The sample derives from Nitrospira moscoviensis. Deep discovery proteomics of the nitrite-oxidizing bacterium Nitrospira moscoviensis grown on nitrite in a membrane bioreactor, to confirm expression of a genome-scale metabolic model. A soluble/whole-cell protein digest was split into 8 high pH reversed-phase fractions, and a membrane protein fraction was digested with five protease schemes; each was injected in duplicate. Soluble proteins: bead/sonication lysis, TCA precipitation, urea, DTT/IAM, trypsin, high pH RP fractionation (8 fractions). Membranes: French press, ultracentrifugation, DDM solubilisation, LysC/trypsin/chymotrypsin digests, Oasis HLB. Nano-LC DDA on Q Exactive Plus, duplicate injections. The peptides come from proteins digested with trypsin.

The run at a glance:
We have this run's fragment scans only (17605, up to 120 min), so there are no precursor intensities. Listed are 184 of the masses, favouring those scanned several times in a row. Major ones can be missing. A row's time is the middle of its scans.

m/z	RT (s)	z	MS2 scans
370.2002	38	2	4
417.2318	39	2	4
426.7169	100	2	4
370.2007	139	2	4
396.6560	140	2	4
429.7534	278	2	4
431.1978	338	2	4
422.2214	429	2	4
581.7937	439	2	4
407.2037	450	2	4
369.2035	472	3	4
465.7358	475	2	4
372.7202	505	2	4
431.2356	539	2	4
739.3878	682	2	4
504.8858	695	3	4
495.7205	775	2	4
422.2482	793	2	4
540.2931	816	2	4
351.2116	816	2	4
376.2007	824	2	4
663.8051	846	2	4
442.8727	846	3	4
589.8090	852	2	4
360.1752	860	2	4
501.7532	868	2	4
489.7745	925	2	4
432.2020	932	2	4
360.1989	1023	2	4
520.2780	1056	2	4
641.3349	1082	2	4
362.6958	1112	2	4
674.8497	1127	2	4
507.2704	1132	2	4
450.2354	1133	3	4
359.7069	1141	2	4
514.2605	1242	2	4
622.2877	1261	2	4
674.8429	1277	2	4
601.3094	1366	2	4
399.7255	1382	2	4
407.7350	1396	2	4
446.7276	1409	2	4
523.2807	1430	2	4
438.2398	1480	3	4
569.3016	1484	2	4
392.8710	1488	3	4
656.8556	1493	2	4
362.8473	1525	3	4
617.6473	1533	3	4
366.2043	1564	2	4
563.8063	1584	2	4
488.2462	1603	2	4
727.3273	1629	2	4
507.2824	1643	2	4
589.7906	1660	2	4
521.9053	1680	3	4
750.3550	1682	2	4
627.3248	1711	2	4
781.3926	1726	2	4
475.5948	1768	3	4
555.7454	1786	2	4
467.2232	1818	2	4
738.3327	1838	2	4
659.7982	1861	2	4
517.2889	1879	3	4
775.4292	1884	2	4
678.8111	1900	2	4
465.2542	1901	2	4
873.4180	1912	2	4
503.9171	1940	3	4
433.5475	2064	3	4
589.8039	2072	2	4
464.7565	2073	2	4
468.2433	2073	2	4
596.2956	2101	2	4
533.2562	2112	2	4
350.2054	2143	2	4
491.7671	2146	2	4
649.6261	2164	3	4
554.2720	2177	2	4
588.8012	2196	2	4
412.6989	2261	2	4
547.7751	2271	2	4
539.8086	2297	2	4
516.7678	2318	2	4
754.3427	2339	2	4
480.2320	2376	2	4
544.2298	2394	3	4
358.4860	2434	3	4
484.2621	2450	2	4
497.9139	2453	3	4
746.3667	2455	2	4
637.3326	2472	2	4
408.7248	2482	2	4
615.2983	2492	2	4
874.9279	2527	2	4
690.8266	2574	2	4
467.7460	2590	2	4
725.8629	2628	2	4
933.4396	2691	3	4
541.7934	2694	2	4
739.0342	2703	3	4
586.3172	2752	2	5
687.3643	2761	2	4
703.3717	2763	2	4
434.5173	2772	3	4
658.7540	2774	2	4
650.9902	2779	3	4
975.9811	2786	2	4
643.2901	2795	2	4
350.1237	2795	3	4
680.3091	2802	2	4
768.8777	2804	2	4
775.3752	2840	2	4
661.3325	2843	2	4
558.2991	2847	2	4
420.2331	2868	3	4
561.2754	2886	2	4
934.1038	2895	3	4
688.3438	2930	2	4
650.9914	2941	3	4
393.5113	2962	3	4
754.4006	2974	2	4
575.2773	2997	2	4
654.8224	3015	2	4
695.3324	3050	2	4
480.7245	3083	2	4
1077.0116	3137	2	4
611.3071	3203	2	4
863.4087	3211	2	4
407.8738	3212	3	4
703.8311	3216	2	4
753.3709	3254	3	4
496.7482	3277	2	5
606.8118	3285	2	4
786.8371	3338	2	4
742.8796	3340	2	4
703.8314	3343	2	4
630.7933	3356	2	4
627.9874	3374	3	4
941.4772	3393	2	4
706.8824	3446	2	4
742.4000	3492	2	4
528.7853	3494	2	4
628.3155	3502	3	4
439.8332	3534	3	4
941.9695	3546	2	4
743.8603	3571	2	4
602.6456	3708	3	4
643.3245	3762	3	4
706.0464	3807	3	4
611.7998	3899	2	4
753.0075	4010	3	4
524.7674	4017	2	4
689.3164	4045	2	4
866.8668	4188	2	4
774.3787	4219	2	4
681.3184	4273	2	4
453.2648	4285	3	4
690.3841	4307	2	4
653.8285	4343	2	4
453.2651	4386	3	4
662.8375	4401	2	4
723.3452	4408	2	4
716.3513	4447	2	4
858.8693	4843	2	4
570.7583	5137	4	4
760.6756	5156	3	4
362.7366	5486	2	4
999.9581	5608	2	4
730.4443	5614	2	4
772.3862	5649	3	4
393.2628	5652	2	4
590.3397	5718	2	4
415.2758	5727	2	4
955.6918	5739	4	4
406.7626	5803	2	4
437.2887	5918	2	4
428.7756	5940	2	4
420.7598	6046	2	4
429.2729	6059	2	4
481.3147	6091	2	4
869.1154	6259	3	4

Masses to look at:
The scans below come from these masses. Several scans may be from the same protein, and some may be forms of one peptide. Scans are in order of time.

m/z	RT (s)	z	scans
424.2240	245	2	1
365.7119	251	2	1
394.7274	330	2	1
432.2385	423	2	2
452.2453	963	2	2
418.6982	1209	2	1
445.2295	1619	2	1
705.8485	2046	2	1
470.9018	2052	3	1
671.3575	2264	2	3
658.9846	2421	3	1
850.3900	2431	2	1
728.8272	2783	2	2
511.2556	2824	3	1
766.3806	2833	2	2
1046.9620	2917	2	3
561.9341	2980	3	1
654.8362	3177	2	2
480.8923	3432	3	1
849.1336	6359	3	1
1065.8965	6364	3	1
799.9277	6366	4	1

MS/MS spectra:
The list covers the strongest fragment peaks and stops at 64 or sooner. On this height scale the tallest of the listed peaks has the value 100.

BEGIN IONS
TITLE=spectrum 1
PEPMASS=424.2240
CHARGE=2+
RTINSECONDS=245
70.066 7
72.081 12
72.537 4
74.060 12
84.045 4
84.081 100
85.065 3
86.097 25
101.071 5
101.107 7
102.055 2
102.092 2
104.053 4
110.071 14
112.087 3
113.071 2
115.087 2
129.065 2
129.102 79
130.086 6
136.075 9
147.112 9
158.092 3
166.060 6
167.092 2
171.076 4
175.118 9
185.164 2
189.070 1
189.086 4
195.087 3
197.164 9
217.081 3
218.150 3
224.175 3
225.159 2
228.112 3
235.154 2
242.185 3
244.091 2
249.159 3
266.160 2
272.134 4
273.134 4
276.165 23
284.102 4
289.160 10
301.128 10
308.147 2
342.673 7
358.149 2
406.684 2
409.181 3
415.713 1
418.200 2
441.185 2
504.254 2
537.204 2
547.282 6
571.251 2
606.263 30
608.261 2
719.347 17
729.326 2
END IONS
Top hit: KLGMENR
Estimated confidence: 99%
Not ruled out: -
Explained peaks:
84.045: imm. E-H2O
84.081: imm. K-NH3
86.097: imm. L/I
101.107: a1
102.055: imm. E
104.053: imm. M
112.087: imm. R-NH3
158.092: y1-NH3
175.118: y1
224.175: b2-H2O
225.159: b2-NH3
242.185: b2
272.134: y2-NH3
289.160: y2
415.713: p-NH3++
418.200: y3
606.263: y5
719.347: y6

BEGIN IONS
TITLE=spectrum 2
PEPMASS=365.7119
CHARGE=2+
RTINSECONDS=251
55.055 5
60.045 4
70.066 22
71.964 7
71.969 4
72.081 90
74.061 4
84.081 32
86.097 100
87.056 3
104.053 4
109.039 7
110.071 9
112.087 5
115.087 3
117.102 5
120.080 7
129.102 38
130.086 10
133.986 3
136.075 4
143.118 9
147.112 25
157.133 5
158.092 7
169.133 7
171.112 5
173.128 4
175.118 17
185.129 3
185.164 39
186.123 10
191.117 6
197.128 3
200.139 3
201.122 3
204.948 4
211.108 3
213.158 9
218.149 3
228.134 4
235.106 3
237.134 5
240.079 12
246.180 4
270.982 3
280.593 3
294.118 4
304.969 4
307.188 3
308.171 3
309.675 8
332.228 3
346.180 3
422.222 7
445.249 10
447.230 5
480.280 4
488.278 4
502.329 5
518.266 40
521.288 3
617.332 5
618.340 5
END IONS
Top hit: LVANTGR
Estimated confidence: 98%
Not ruled out: -
Explained peaks:
72.081: imm. V
74.061: imm. T
86.097: imm. L/I
87.056: imm. N
112.087: imm. R-NH3
143.118: VA-CO internal
158.092: y1-NH3
171.112: VA internal
175.118: y1
185.164: a2
213.158: b2
447.230: y4
518.266: y5
617.332: y6

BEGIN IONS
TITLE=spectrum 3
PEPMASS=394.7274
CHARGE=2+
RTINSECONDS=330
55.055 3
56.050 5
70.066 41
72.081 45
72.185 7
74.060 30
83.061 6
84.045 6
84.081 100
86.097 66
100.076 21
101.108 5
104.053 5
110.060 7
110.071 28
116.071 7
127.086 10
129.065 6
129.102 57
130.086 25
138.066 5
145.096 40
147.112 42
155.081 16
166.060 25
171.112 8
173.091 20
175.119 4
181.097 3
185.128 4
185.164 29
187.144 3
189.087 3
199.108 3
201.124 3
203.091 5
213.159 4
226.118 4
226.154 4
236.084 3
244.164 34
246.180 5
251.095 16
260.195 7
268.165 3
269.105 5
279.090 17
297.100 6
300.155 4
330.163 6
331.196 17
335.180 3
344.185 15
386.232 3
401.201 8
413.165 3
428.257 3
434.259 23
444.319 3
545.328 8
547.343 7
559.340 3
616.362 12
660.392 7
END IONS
Top hit: ATATISPK
Estimated confidence: 98%
Not ruled out: -
Explained peaks:
70.066: imm. P
74.060: imm. T
84.081: imm. K-NH3
86.097: imm. L/I
101.108: imm. K
129.102: y1-H2O
130.086: y1-NH3
145.096: a2
147.112: y1
155.081: b2-H2O
173.091: b2
226.118: b3-H2O
226.154: y2-H2O
244.164: y2
331.196: y3
545.328: y5
616.362: y6

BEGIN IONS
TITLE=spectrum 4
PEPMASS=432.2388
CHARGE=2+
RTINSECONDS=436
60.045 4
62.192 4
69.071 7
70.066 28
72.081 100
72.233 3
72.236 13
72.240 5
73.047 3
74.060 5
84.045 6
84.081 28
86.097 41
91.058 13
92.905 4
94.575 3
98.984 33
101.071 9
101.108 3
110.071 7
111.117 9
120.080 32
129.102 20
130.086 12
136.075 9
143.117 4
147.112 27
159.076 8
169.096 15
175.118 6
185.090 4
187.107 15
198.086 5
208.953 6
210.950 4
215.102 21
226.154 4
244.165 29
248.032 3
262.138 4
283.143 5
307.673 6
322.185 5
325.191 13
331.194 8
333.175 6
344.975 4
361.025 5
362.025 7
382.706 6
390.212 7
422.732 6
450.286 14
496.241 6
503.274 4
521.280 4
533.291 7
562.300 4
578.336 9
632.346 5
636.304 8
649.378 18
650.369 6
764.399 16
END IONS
Top hit: VDAQFRK
Estimated confidence: 98%
Not ruled out: -
Explained peaks:
72.081: imm. V
84.045: imm. Q-NH3
84.081: imm. K-NH3
101.071: imm. Q
101.108: imm. K
120.080: imm. F
129.102: y1-H2O
130.086: y1-NH3
147.112: y1
187.107: a2
215.102: b2
325.191: y5++
382.706: y6++
450.286: y3
503.274: AQFR internal
578.336: y4
632.346: y5-NH3
649.378: y5
764.399: y6

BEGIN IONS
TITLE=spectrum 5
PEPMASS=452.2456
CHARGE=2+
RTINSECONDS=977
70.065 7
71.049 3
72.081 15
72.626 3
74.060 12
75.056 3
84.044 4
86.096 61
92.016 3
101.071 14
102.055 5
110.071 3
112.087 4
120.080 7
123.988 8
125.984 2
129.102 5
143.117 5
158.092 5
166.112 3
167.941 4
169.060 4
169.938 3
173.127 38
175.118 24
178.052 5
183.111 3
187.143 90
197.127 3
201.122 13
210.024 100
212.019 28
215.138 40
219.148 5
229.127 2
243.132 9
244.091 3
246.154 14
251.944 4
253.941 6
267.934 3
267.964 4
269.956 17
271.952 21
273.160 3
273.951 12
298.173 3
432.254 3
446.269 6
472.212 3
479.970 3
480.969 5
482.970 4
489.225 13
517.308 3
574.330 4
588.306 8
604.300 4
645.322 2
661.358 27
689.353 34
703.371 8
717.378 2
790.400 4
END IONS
Top hit: LESGAGITR
Estimated confidence: 95%
Not ruled out: -
Explained peaks:
74.060: imm. T
84.044: imm. E-H2O
86.096: imm. L/I
102.055: imm. E
112.087: imm. R-NH3
158.092: y1-NH3
175.118: y1
215.138: a2
243.132: b2
446.269: y4
517.308: y5
574.330: y6
661.358: y7
790.400: y8

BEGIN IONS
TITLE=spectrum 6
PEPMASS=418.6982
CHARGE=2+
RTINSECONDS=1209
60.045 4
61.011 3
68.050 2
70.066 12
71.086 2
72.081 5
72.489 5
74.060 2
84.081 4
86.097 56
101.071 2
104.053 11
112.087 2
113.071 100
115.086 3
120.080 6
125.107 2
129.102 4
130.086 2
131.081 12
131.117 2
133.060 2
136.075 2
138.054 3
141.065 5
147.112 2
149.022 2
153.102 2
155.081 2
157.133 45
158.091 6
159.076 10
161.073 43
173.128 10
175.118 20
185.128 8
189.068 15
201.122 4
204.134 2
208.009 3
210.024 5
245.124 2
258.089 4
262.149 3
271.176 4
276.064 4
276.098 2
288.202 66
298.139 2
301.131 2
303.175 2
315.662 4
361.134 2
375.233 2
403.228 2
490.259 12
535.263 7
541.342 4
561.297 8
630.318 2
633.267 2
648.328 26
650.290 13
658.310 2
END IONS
Top hit: GMSASDLR
Estimated confidence: 99%
Not ruled out: -
Explained peaks:
60.045: imm. S
86.097: imm. L/I
104.053: imm. M
112.087: imm. R-NH3
131.081: SA-CO internal
141.065: SA-H2O internal
158.091: y1-NH3
159.076: SA internal
161.073: a2
175.118: y1
189.068: b2
258.089: b3-H2O
271.176: y2-NH3
276.098: b3
288.202: y2
315.662: y6-H2O++
361.134: SASD internal
403.228: y3
490.259: y4
561.297: y5
630.318: y6-H2O
648.328: y6

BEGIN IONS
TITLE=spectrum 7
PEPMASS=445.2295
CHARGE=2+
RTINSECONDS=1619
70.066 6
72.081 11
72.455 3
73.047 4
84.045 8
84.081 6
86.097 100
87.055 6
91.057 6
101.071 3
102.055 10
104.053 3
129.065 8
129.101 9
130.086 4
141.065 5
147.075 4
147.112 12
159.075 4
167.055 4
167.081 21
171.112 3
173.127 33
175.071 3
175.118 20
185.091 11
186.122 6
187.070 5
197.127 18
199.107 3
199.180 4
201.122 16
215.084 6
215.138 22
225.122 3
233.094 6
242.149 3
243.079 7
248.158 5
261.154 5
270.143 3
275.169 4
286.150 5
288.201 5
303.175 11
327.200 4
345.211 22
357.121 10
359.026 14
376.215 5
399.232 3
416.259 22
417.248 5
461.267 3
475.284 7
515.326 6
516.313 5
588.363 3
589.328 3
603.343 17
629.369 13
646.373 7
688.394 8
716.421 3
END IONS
Top hit: EMNVLQR
Estimated confidence: 98%
Not ruled out: -
Explained peaks:
72.081: imm. V
84.045: imm. E-H2O
86.097: imm. L/I
87.055: imm. N
101.071: imm. Q
102.055: a1
104.053: imm. M
175.118: y1
233.094: a2
243.079: b2-H2O
286.150: y2-NH3
303.175: y2
327.200: NVL internal
357.121: b3-H2O
399.232: y3-NH3
416.259: y3
515.326: y4
629.369: y5
Apparently also in the isolation window: ADLIVTGAK [z=2] - y1 147.112, b2 187.070, y3 275.169, y4 376.215, y5 475.284, y6 588.363

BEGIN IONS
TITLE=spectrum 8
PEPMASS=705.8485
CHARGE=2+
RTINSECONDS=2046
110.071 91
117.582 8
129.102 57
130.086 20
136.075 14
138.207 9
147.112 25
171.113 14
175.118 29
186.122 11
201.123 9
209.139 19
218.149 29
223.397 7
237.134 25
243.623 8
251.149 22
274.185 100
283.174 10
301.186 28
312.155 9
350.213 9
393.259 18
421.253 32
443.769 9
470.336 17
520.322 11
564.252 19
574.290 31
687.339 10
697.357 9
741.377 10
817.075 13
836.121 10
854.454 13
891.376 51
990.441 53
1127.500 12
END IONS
Top hit: GLIHVSDDGQDVR
Estimated confidence: 99%
Not ruled out: -
Explained peaks:
110.071: imm. H
171.113: b2
175.118: y1
209.139: HV-CO internal
237.134: HV internal
251.149: IH internal
274.185: y2
393.259: a4
421.253: b4
520.322: b5
564.252: y10++
574.290: y5
891.376: y8
990.441: y9
1127.500: y10

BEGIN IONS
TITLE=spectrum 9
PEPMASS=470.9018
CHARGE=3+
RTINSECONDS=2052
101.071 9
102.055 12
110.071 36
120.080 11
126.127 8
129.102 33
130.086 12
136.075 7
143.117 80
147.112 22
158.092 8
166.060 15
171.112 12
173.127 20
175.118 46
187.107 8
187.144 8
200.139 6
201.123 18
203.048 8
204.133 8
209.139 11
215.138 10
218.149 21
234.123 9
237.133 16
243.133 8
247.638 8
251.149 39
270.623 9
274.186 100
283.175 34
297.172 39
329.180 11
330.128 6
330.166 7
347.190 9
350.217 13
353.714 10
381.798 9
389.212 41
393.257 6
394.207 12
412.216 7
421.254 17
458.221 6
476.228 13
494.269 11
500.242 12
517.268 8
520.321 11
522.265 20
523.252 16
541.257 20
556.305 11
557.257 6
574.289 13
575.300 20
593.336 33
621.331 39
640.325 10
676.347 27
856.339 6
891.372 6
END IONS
The same neutral mass as scan 8, in a different charge state and at about the same time. The peaks in common include scan 8's b2, b4, b5, y1, y2, y5 and y8.
Top hit: GLIHVSDDGQDVR
Estimated confidence: 99%
Not ruled out: -
Explained peaks:
101.071: imm. Q
110.071: imm. H
143.117: a2
158.092: y1-NH3
171.112: b2
175.118: y1
274.186: y2
350.217: IHV internal
389.212: y3
393.257: a4
421.254: b4
500.242: y4-NH3
517.268: y4
520.321: b5
574.289: y5
891.372: y8

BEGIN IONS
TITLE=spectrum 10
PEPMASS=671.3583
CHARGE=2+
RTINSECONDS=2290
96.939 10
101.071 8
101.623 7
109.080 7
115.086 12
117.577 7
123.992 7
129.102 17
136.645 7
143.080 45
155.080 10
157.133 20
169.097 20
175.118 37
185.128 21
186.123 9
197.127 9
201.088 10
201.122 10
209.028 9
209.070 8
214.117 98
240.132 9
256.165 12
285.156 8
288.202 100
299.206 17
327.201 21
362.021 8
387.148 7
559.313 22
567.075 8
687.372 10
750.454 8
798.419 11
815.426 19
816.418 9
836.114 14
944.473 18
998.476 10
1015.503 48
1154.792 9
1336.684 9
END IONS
Top hit: AAALAEQQGVDIR
Estimated confidence: 99%
Not ruled out: -
Explained peaks:
101.071: imm. Q
115.086: a2
143.080: b2
157.133: AL-CO internal
175.118: y1
185.128: AL internal
186.123: a3
201.088: AE internal
214.117: b3
256.165: AAL internal
285.156: QGV internal
288.202: y2
299.206: a4
327.201: b4
559.313: y5
687.372: y6
815.426: y7
944.473: y8
998.476: y9-NH3
1015.503: y9

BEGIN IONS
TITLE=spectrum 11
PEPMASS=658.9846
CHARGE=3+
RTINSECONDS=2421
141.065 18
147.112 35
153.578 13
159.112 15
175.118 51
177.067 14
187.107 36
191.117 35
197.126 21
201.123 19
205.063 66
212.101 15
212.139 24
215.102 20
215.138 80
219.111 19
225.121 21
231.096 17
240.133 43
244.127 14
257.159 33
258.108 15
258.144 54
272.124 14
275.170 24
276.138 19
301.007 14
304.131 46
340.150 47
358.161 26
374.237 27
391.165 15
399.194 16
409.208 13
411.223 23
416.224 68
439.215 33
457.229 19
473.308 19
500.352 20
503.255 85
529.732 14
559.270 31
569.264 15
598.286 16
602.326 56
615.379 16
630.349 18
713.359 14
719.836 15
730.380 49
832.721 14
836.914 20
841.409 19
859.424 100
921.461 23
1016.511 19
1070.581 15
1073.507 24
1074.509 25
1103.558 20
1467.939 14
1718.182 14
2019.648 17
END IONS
Top hit: M(ox)GVSVASHSSALDEDVVQK
Estimated confidence: 99%
Not ruled out: -
Explained peaks:
141.065: b2-CH4SO
147.112: y1
177.067: a2
205.063: b2
240.133: b3-CH4SO
244.127: GVS internal
257.159: y2-H2O
258.144: y2-NH3
275.170: y2
276.138: a3
304.131: b3
374.237: y3
391.165: b4
473.308: y4
1016.511: y9
1103.558: y10
Apparently also in the isolation window: ELDVEQVSPSGR [z=2] - y1 175.118, b3 358.161, y4 416.224, b4 457.229, y5 503.255, y6 602.326, y7 730.380, y8 859.424

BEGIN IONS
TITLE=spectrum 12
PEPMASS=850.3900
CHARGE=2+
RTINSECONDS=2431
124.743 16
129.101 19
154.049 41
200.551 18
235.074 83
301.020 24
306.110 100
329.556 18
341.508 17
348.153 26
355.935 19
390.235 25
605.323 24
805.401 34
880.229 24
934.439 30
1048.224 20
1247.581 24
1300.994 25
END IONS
Top hit: SM(ox)AFEAIEAESQKDK
Estimated confidence: 90%
Not ruled out: -
Explained peaks:
129.101: y1-H2O
235.074: b2
306.110: b3
348.153: AFE internal
390.235: y3
605.323: y5
805.401: y7
934.439: y8

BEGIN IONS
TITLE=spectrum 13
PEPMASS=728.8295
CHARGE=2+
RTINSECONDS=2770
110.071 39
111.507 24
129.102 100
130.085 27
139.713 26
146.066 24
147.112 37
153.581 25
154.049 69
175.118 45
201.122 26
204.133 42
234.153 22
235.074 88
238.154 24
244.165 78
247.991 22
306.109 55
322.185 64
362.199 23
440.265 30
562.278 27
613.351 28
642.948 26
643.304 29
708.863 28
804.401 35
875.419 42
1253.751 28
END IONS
Relative to scan 12, the neutral mass is about 243.12 Da lighter. Recurring here: scan 12's b2 and b3. Moved by the same mass: that scan's y3 to 147.112 (y1 here), y5 to 362.199 (y3 here), y7 to 562.278 (y5 here).
Top hit: SM(ox)AFEAIEAESQK
Estimated confidence: 99%
Not ruled out: -
Explained peaks:
129.102: y1-H2O
130.085: y1-NH3
147.112: y1
235.074: b2
306.109: b3
362.199: y3
562.278: y5
804.401: y7

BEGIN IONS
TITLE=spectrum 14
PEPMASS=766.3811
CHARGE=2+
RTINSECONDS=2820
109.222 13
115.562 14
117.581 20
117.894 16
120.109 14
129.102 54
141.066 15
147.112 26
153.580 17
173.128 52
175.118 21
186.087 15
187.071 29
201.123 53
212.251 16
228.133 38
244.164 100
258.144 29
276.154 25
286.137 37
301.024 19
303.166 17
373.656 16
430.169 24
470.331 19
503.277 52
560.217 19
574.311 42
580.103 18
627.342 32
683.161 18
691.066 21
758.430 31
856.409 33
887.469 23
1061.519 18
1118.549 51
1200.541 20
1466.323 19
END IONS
Top hit: ADVQGSSEALAGAVEK
Estimated confidence: 99%
Not ruled out: -
Explained peaks:
129.102: y1-H2O
147.112: y1
187.071: b2
228.133: GAV internal
258.144: a3
276.154: y2
286.137: b3
503.277: y5
574.311: y6
758.430: y8
887.469: y9
1061.519: y11
1118.549: y12

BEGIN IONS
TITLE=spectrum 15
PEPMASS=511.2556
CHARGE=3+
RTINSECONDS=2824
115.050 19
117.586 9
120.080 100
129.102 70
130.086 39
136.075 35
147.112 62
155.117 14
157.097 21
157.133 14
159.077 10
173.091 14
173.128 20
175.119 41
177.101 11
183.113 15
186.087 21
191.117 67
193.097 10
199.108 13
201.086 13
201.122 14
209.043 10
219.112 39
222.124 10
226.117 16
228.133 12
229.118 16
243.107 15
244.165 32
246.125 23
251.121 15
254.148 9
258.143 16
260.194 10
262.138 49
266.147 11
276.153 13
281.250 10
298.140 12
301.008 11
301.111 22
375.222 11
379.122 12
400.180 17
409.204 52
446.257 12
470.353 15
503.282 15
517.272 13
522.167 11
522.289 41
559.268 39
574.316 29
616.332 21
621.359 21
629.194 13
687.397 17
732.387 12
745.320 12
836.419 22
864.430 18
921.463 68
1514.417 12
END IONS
The same neutral mass as scan 14, at another charge and at about the same time. Recurring here: that scan's y1, y2, y5 and y6.
Top hit: ADVQGSSEALAGAVEK
Estimated confidence: 90%
Not ruled out: -
Explained peaks:
129.102: y1-H2O
130.086: y1-NH3
147.112: y1
159.077: a2
258.143: a3
276.153: y2
375.222: y3
446.257: y4
503.282: y5
574.316: y6
687.397: y7
Apparently also in the isolation window: VGDQVLFDK [z=2] - b2 157.097, y2 262.138, b4 400.180, y3 409.204, y4 522.289, y5 621.359, y8 921.463

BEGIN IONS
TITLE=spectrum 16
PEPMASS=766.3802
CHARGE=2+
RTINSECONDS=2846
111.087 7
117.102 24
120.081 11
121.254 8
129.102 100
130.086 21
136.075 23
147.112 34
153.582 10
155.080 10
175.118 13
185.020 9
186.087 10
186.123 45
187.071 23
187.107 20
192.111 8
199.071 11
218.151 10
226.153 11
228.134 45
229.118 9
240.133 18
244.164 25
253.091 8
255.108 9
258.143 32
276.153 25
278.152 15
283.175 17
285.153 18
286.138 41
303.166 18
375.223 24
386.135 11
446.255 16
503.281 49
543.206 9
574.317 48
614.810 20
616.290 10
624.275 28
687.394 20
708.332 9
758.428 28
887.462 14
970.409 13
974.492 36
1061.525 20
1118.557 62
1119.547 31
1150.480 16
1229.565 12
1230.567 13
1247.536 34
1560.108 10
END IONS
Same neutral mass as scan 15, at another charge and at about the same time. The peaks in common include that scan's y1, y2, y3, y4, y5, y6 and y7.
Top hit: ADVQGSSEALAGAVEK
Estimated confidence: 99%
Not ruled out: -
Explained peaks:
129.102: y1-H2O
130.086: y1-NH3
147.112: y1
187.071: b2
228.134: GAV internal
258.143: a3
276.153: y2
285.153: VQG internal
286.138: b3
375.223: y3
446.255: y4
503.281: y5
574.317: y6
614.810: y13-H2O++
687.394: y7
758.428: y8
887.462: y9
974.492: y10
1061.525: y11
1118.557: y12

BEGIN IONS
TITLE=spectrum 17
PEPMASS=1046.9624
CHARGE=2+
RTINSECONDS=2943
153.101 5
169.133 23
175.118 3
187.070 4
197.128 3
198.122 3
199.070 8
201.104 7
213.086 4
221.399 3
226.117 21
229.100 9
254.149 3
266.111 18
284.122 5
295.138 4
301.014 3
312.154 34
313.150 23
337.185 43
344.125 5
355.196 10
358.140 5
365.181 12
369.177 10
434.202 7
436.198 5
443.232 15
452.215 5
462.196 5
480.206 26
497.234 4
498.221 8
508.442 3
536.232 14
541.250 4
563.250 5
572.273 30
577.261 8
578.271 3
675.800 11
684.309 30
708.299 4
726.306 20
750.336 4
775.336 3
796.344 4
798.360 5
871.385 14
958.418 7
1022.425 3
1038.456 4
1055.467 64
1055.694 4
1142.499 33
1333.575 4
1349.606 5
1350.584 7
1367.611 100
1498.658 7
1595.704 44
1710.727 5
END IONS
Top hit: EGPVDPMPQSPSPSDEGGGPR
Estimated confidence: 99%
Not ruled out: -
Explained peaks:
169.133: PV-CO internal
175.118: y1
187.070: b2
197.128: PV internal
198.122: PQ-CO internal
201.104: PM-CO internal
213.086: DP internal
226.117: PQ internal
229.100: PM internal
254.149: GPV internal
266.111: b3-H2O
284.122: b3
295.138: PQS-H2O internal
312.154: PVD internal
313.150: PQS internal
344.125: DPM internal
365.181: b4-H2O
369.177: GPVD internal
443.232: y5
480.206: b5-H2O
497.234: PQSPS internal
498.221: b5
572.273: y6
577.261: b6-H2O
675.800: y14-NH3++
684.309: y14++
708.299: b7-H2O
726.306: b7
798.360: y16++
871.385: y9
958.418: y10
1038.456: b10
1055.467: y11
1142.499: y12
1349.606: y14-H2O
1350.584: y14-NH3
1367.611: y14
1498.658: y15
1595.704: y16
1710.727: y17

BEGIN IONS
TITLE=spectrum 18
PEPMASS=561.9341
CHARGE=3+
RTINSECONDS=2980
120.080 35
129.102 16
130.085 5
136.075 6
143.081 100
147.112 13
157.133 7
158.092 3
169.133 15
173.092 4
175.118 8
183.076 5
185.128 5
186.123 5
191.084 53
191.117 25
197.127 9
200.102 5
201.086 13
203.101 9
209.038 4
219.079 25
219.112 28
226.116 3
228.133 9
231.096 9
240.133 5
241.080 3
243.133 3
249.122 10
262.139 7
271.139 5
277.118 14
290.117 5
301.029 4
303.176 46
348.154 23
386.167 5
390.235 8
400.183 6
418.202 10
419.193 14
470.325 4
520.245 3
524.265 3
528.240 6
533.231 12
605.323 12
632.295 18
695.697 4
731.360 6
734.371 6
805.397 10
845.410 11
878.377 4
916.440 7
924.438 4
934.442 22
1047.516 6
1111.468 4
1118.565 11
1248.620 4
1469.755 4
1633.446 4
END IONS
Relative to scan 12, this peptide measures about 15.98 Da lighter. The peaks in common include scan 12's y3, y5, y7 and y8. Moved by the same mass: that scan's b3 to 290.117.
Top hit: SMAFEAIEAESQKDK
Estimated confidence: 99%
Not ruled out: -
Explained peaks:
120.080: imm. F
129.102: y1-H2O
130.085: y1-NH3
147.112: y1
191.084: a2
219.079: b2
262.139: y2
290.117: b3
348.154: AFE internal
390.235: y3
419.193: AFEA internal
524.265: y9++
605.323: y5
734.371: y6
805.397: y7
916.440: y8-H2O
934.442: y8
1047.516: y9
1118.565: y10

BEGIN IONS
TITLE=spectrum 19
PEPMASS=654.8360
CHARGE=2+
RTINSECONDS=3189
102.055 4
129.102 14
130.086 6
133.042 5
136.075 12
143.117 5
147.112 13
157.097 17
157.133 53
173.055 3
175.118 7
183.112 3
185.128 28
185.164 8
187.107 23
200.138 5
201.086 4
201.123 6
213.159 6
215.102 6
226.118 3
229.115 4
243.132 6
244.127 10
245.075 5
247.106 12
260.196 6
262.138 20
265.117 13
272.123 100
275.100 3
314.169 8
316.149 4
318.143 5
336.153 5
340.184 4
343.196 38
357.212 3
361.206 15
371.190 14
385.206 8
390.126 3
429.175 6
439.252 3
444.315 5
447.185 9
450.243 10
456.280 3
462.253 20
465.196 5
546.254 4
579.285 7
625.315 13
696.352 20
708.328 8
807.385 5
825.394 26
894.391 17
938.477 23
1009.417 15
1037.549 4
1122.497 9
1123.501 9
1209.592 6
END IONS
Top hit: VGDVIEAYTVDK
Estimated confidence: 99%
Not ruled out: -
Explained peaks:
102.055: imm. E
129.102: a2
130.086: y1-NH3
136.075: imm. Y
147.112: y1
157.097: b2
173.055: GD internal
183.112: TV-H2O internal
185.164: VI-CO internal
187.107: DV-CO internal
201.086: EA internal
201.123: TV internal
213.159: VI internal
215.102: DV internal
243.132: IE internal
244.127: a3
247.106: YT-H2O internal
262.138: y2
265.117: YT internal
272.123: b3
314.169: IEA internal
316.149: TVD internal
318.143: AYT-H2O internal
336.153: AYT internal
343.196: y3-H2O
361.206: y3
371.190: b4
385.206: GDVI internal
462.253: y4
465.196: EAYT internal
625.315: y5
696.352: y6
807.385: y7-H2O
825.394: y7
938.477: y8
1037.549: y9
1209.592: y11

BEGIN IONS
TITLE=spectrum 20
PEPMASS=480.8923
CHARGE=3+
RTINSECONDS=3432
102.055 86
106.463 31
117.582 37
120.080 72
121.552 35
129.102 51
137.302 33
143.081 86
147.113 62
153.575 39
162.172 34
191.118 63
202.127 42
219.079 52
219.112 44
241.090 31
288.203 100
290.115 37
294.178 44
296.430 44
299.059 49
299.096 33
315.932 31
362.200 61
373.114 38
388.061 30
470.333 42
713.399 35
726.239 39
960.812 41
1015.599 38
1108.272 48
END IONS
Against scan 13, the neutral mass is about 15.99 Da lighter. The peaks in common include that scan's y1 and y3. Moved by the same mass: scan 13's b2 to 219.079, b3 to 290.115.
Top hit: SMAFEAIEAESQK
Estimated confidence: 90%
Not ruled out: -
Explained peaks:
102.055: imm. E
120.080: imm. F
129.102: y1-H2O
147.113: y1
219.079: b2
290.115: b3
362.200: y3

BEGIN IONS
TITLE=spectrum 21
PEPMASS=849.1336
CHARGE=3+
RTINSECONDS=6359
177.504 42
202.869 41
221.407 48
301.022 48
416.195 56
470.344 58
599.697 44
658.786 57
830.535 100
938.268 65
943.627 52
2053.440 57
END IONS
Top hit: WQTVSPTPTSGELFALGTVLLSLK
Estimated confidence: 60%
Not ruled out: -
Explained peaks:
416.195: b3
830.535: y8
943.627: y9

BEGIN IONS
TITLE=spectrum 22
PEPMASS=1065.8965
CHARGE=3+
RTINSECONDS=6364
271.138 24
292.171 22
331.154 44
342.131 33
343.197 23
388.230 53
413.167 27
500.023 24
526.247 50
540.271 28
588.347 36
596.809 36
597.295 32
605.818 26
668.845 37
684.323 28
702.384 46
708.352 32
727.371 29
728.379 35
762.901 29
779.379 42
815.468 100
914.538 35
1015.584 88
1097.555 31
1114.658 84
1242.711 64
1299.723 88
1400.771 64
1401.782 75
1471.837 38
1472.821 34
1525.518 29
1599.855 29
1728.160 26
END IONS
Top hit: APEDLASIAQTISGVAAGAATGGAVTVLNTVNVR selected as M+1
Estimated confidence: 98%
Not ruled out: -
Explained peaks:
271.138: AAGA internal
342.131: PED internal
343.197: QTI internal
388.230: y3
413.167: b4
526.247: b5
588.347: y5
597.295: b6
684.323: b7
702.384: y6
779.379: b8-H2O
815.468: y7
914.538: y8
1015.584: y9
1097.555: b11
1114.658: y10
1242.711: y12
1299.723: y13
1400.771: y14
1401.782: y14 isotope
1471.837: y15
1599.855: y17

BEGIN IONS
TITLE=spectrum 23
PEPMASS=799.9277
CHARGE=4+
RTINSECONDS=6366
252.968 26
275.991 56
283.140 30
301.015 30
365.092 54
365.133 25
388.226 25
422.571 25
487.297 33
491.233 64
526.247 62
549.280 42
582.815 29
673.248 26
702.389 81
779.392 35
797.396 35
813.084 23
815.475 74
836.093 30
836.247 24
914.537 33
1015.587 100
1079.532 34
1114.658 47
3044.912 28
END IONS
Top hit: APEDLASIAQTISGVAAGAATGGAVTVLNTVNVR selected as M+2
Estimated confidence: 90%
Not ruled out: -
Explained peaks:
388.226: y3
487.297: y4
526.247: b5
702.389: y6
779.392: b8-H2O
797.396: b8
815.475: y7
914.537: y8
1015.587: y9
1079.532: b11-H2O
1114.658: y10

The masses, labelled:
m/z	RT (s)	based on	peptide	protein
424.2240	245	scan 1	KLGMENR	infB
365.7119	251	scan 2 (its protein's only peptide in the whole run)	LVANTGR	Putative HIT-like protein (A0A0K2G8L1) (rests on one peptide)
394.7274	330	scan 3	ATATISPK	Transcriptional regulator, AbrB family (A0A0K2GIC0)
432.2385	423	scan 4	VDAQFRK	Ribosome hibernation promoting factor (A0A0K2GAN6)
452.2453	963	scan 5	LESGAGITR	Transmembrane protein (A0A0K2G7D0)
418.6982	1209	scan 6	GMSASDLR	Transcriptional regulator, AbrB family (A0A0K2GIC0)
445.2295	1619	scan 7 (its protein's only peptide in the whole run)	EMNVLQR	Putative general secretion pathway protein D (A0A0K2GJ26) (rests on one peptide)
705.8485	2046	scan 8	GLIHVSDDGQDVR	Transmembrane protein (A0A0K2G7D0)
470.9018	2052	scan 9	GLIHVSDDGQDVR	Transmembrane protein (A0A0K2G7D0)
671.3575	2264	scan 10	AAALAEQQGVDIR	infB
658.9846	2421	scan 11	M(ox)GVSVASHSSALDEDVVQK	infB
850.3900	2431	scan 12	SM(ox)AFEAIEAESQKDK	infB
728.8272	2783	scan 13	SM(ox)AFEAIEAESQK	infB
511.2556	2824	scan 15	ADVQGSSEALAGAVEK	infB
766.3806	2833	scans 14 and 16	ADVQGSSEALAGAVEK	infB
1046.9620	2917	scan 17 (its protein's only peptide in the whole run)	EGPVDPMPQSPSPSDEGGGPR	ubact (rests on one peptide)
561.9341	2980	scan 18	SMAFEAIEAESQKDK	infB
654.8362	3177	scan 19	VGDVIEAYTVDK	infB
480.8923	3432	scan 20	SMAFEAIEAESQK	infB
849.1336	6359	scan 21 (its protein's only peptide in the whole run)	WQTVSPTPTSGELFALGTVLLSLK (uncertain)	purN, if the peptide is right (rests on one peptide)
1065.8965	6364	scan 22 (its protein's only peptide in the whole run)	APEDLASIAQTISGVAAGAATGGAVTVLNTVNVR selected as M+1	Putative general secretion pathway protein D (A0A0K2GJ26) (rests on one peptide)
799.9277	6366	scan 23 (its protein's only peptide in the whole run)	APEDLASIAQTISGVAAGAATGGAVTVLNTVNVR selected as M+2	Putative general secretion pathway protein D (A0A0K2GJ26) (rests on one peptide)

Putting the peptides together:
- Scans 1, 10, 11, 12, 13, 14, 15, 16, 18, 19 and 20: 7 peptides of Translation initiation factor IF-2 (infB, A0A0K2GJQ7). These scans cover residues 9-15, 24-42, 183-197, 643-658, 702-714 and 822-833 of its 838 residues.
- Scans 3 and 6: 2 peptides of Transcriptional regulator, AbrB family (NITMOv2_4304, A0A0K2GIC0). These scans cover residues 2-9 and 56-63 of its 69 residues.
- Scans 5, 8 and 9: 2 peptides of Transmembrane protein (NITMOv2_0427, A0A0K2G7D0). These scans cover residues 99-111 and 199-207 of its 207 residues.
- Scans 7, 22 and 23: 2 peptides of Putative general secretion pathway protein D (NITMOv2_4575, A0A0K2GJ26). These scans cover residues 301-334 and 525-531 of its 567 residues.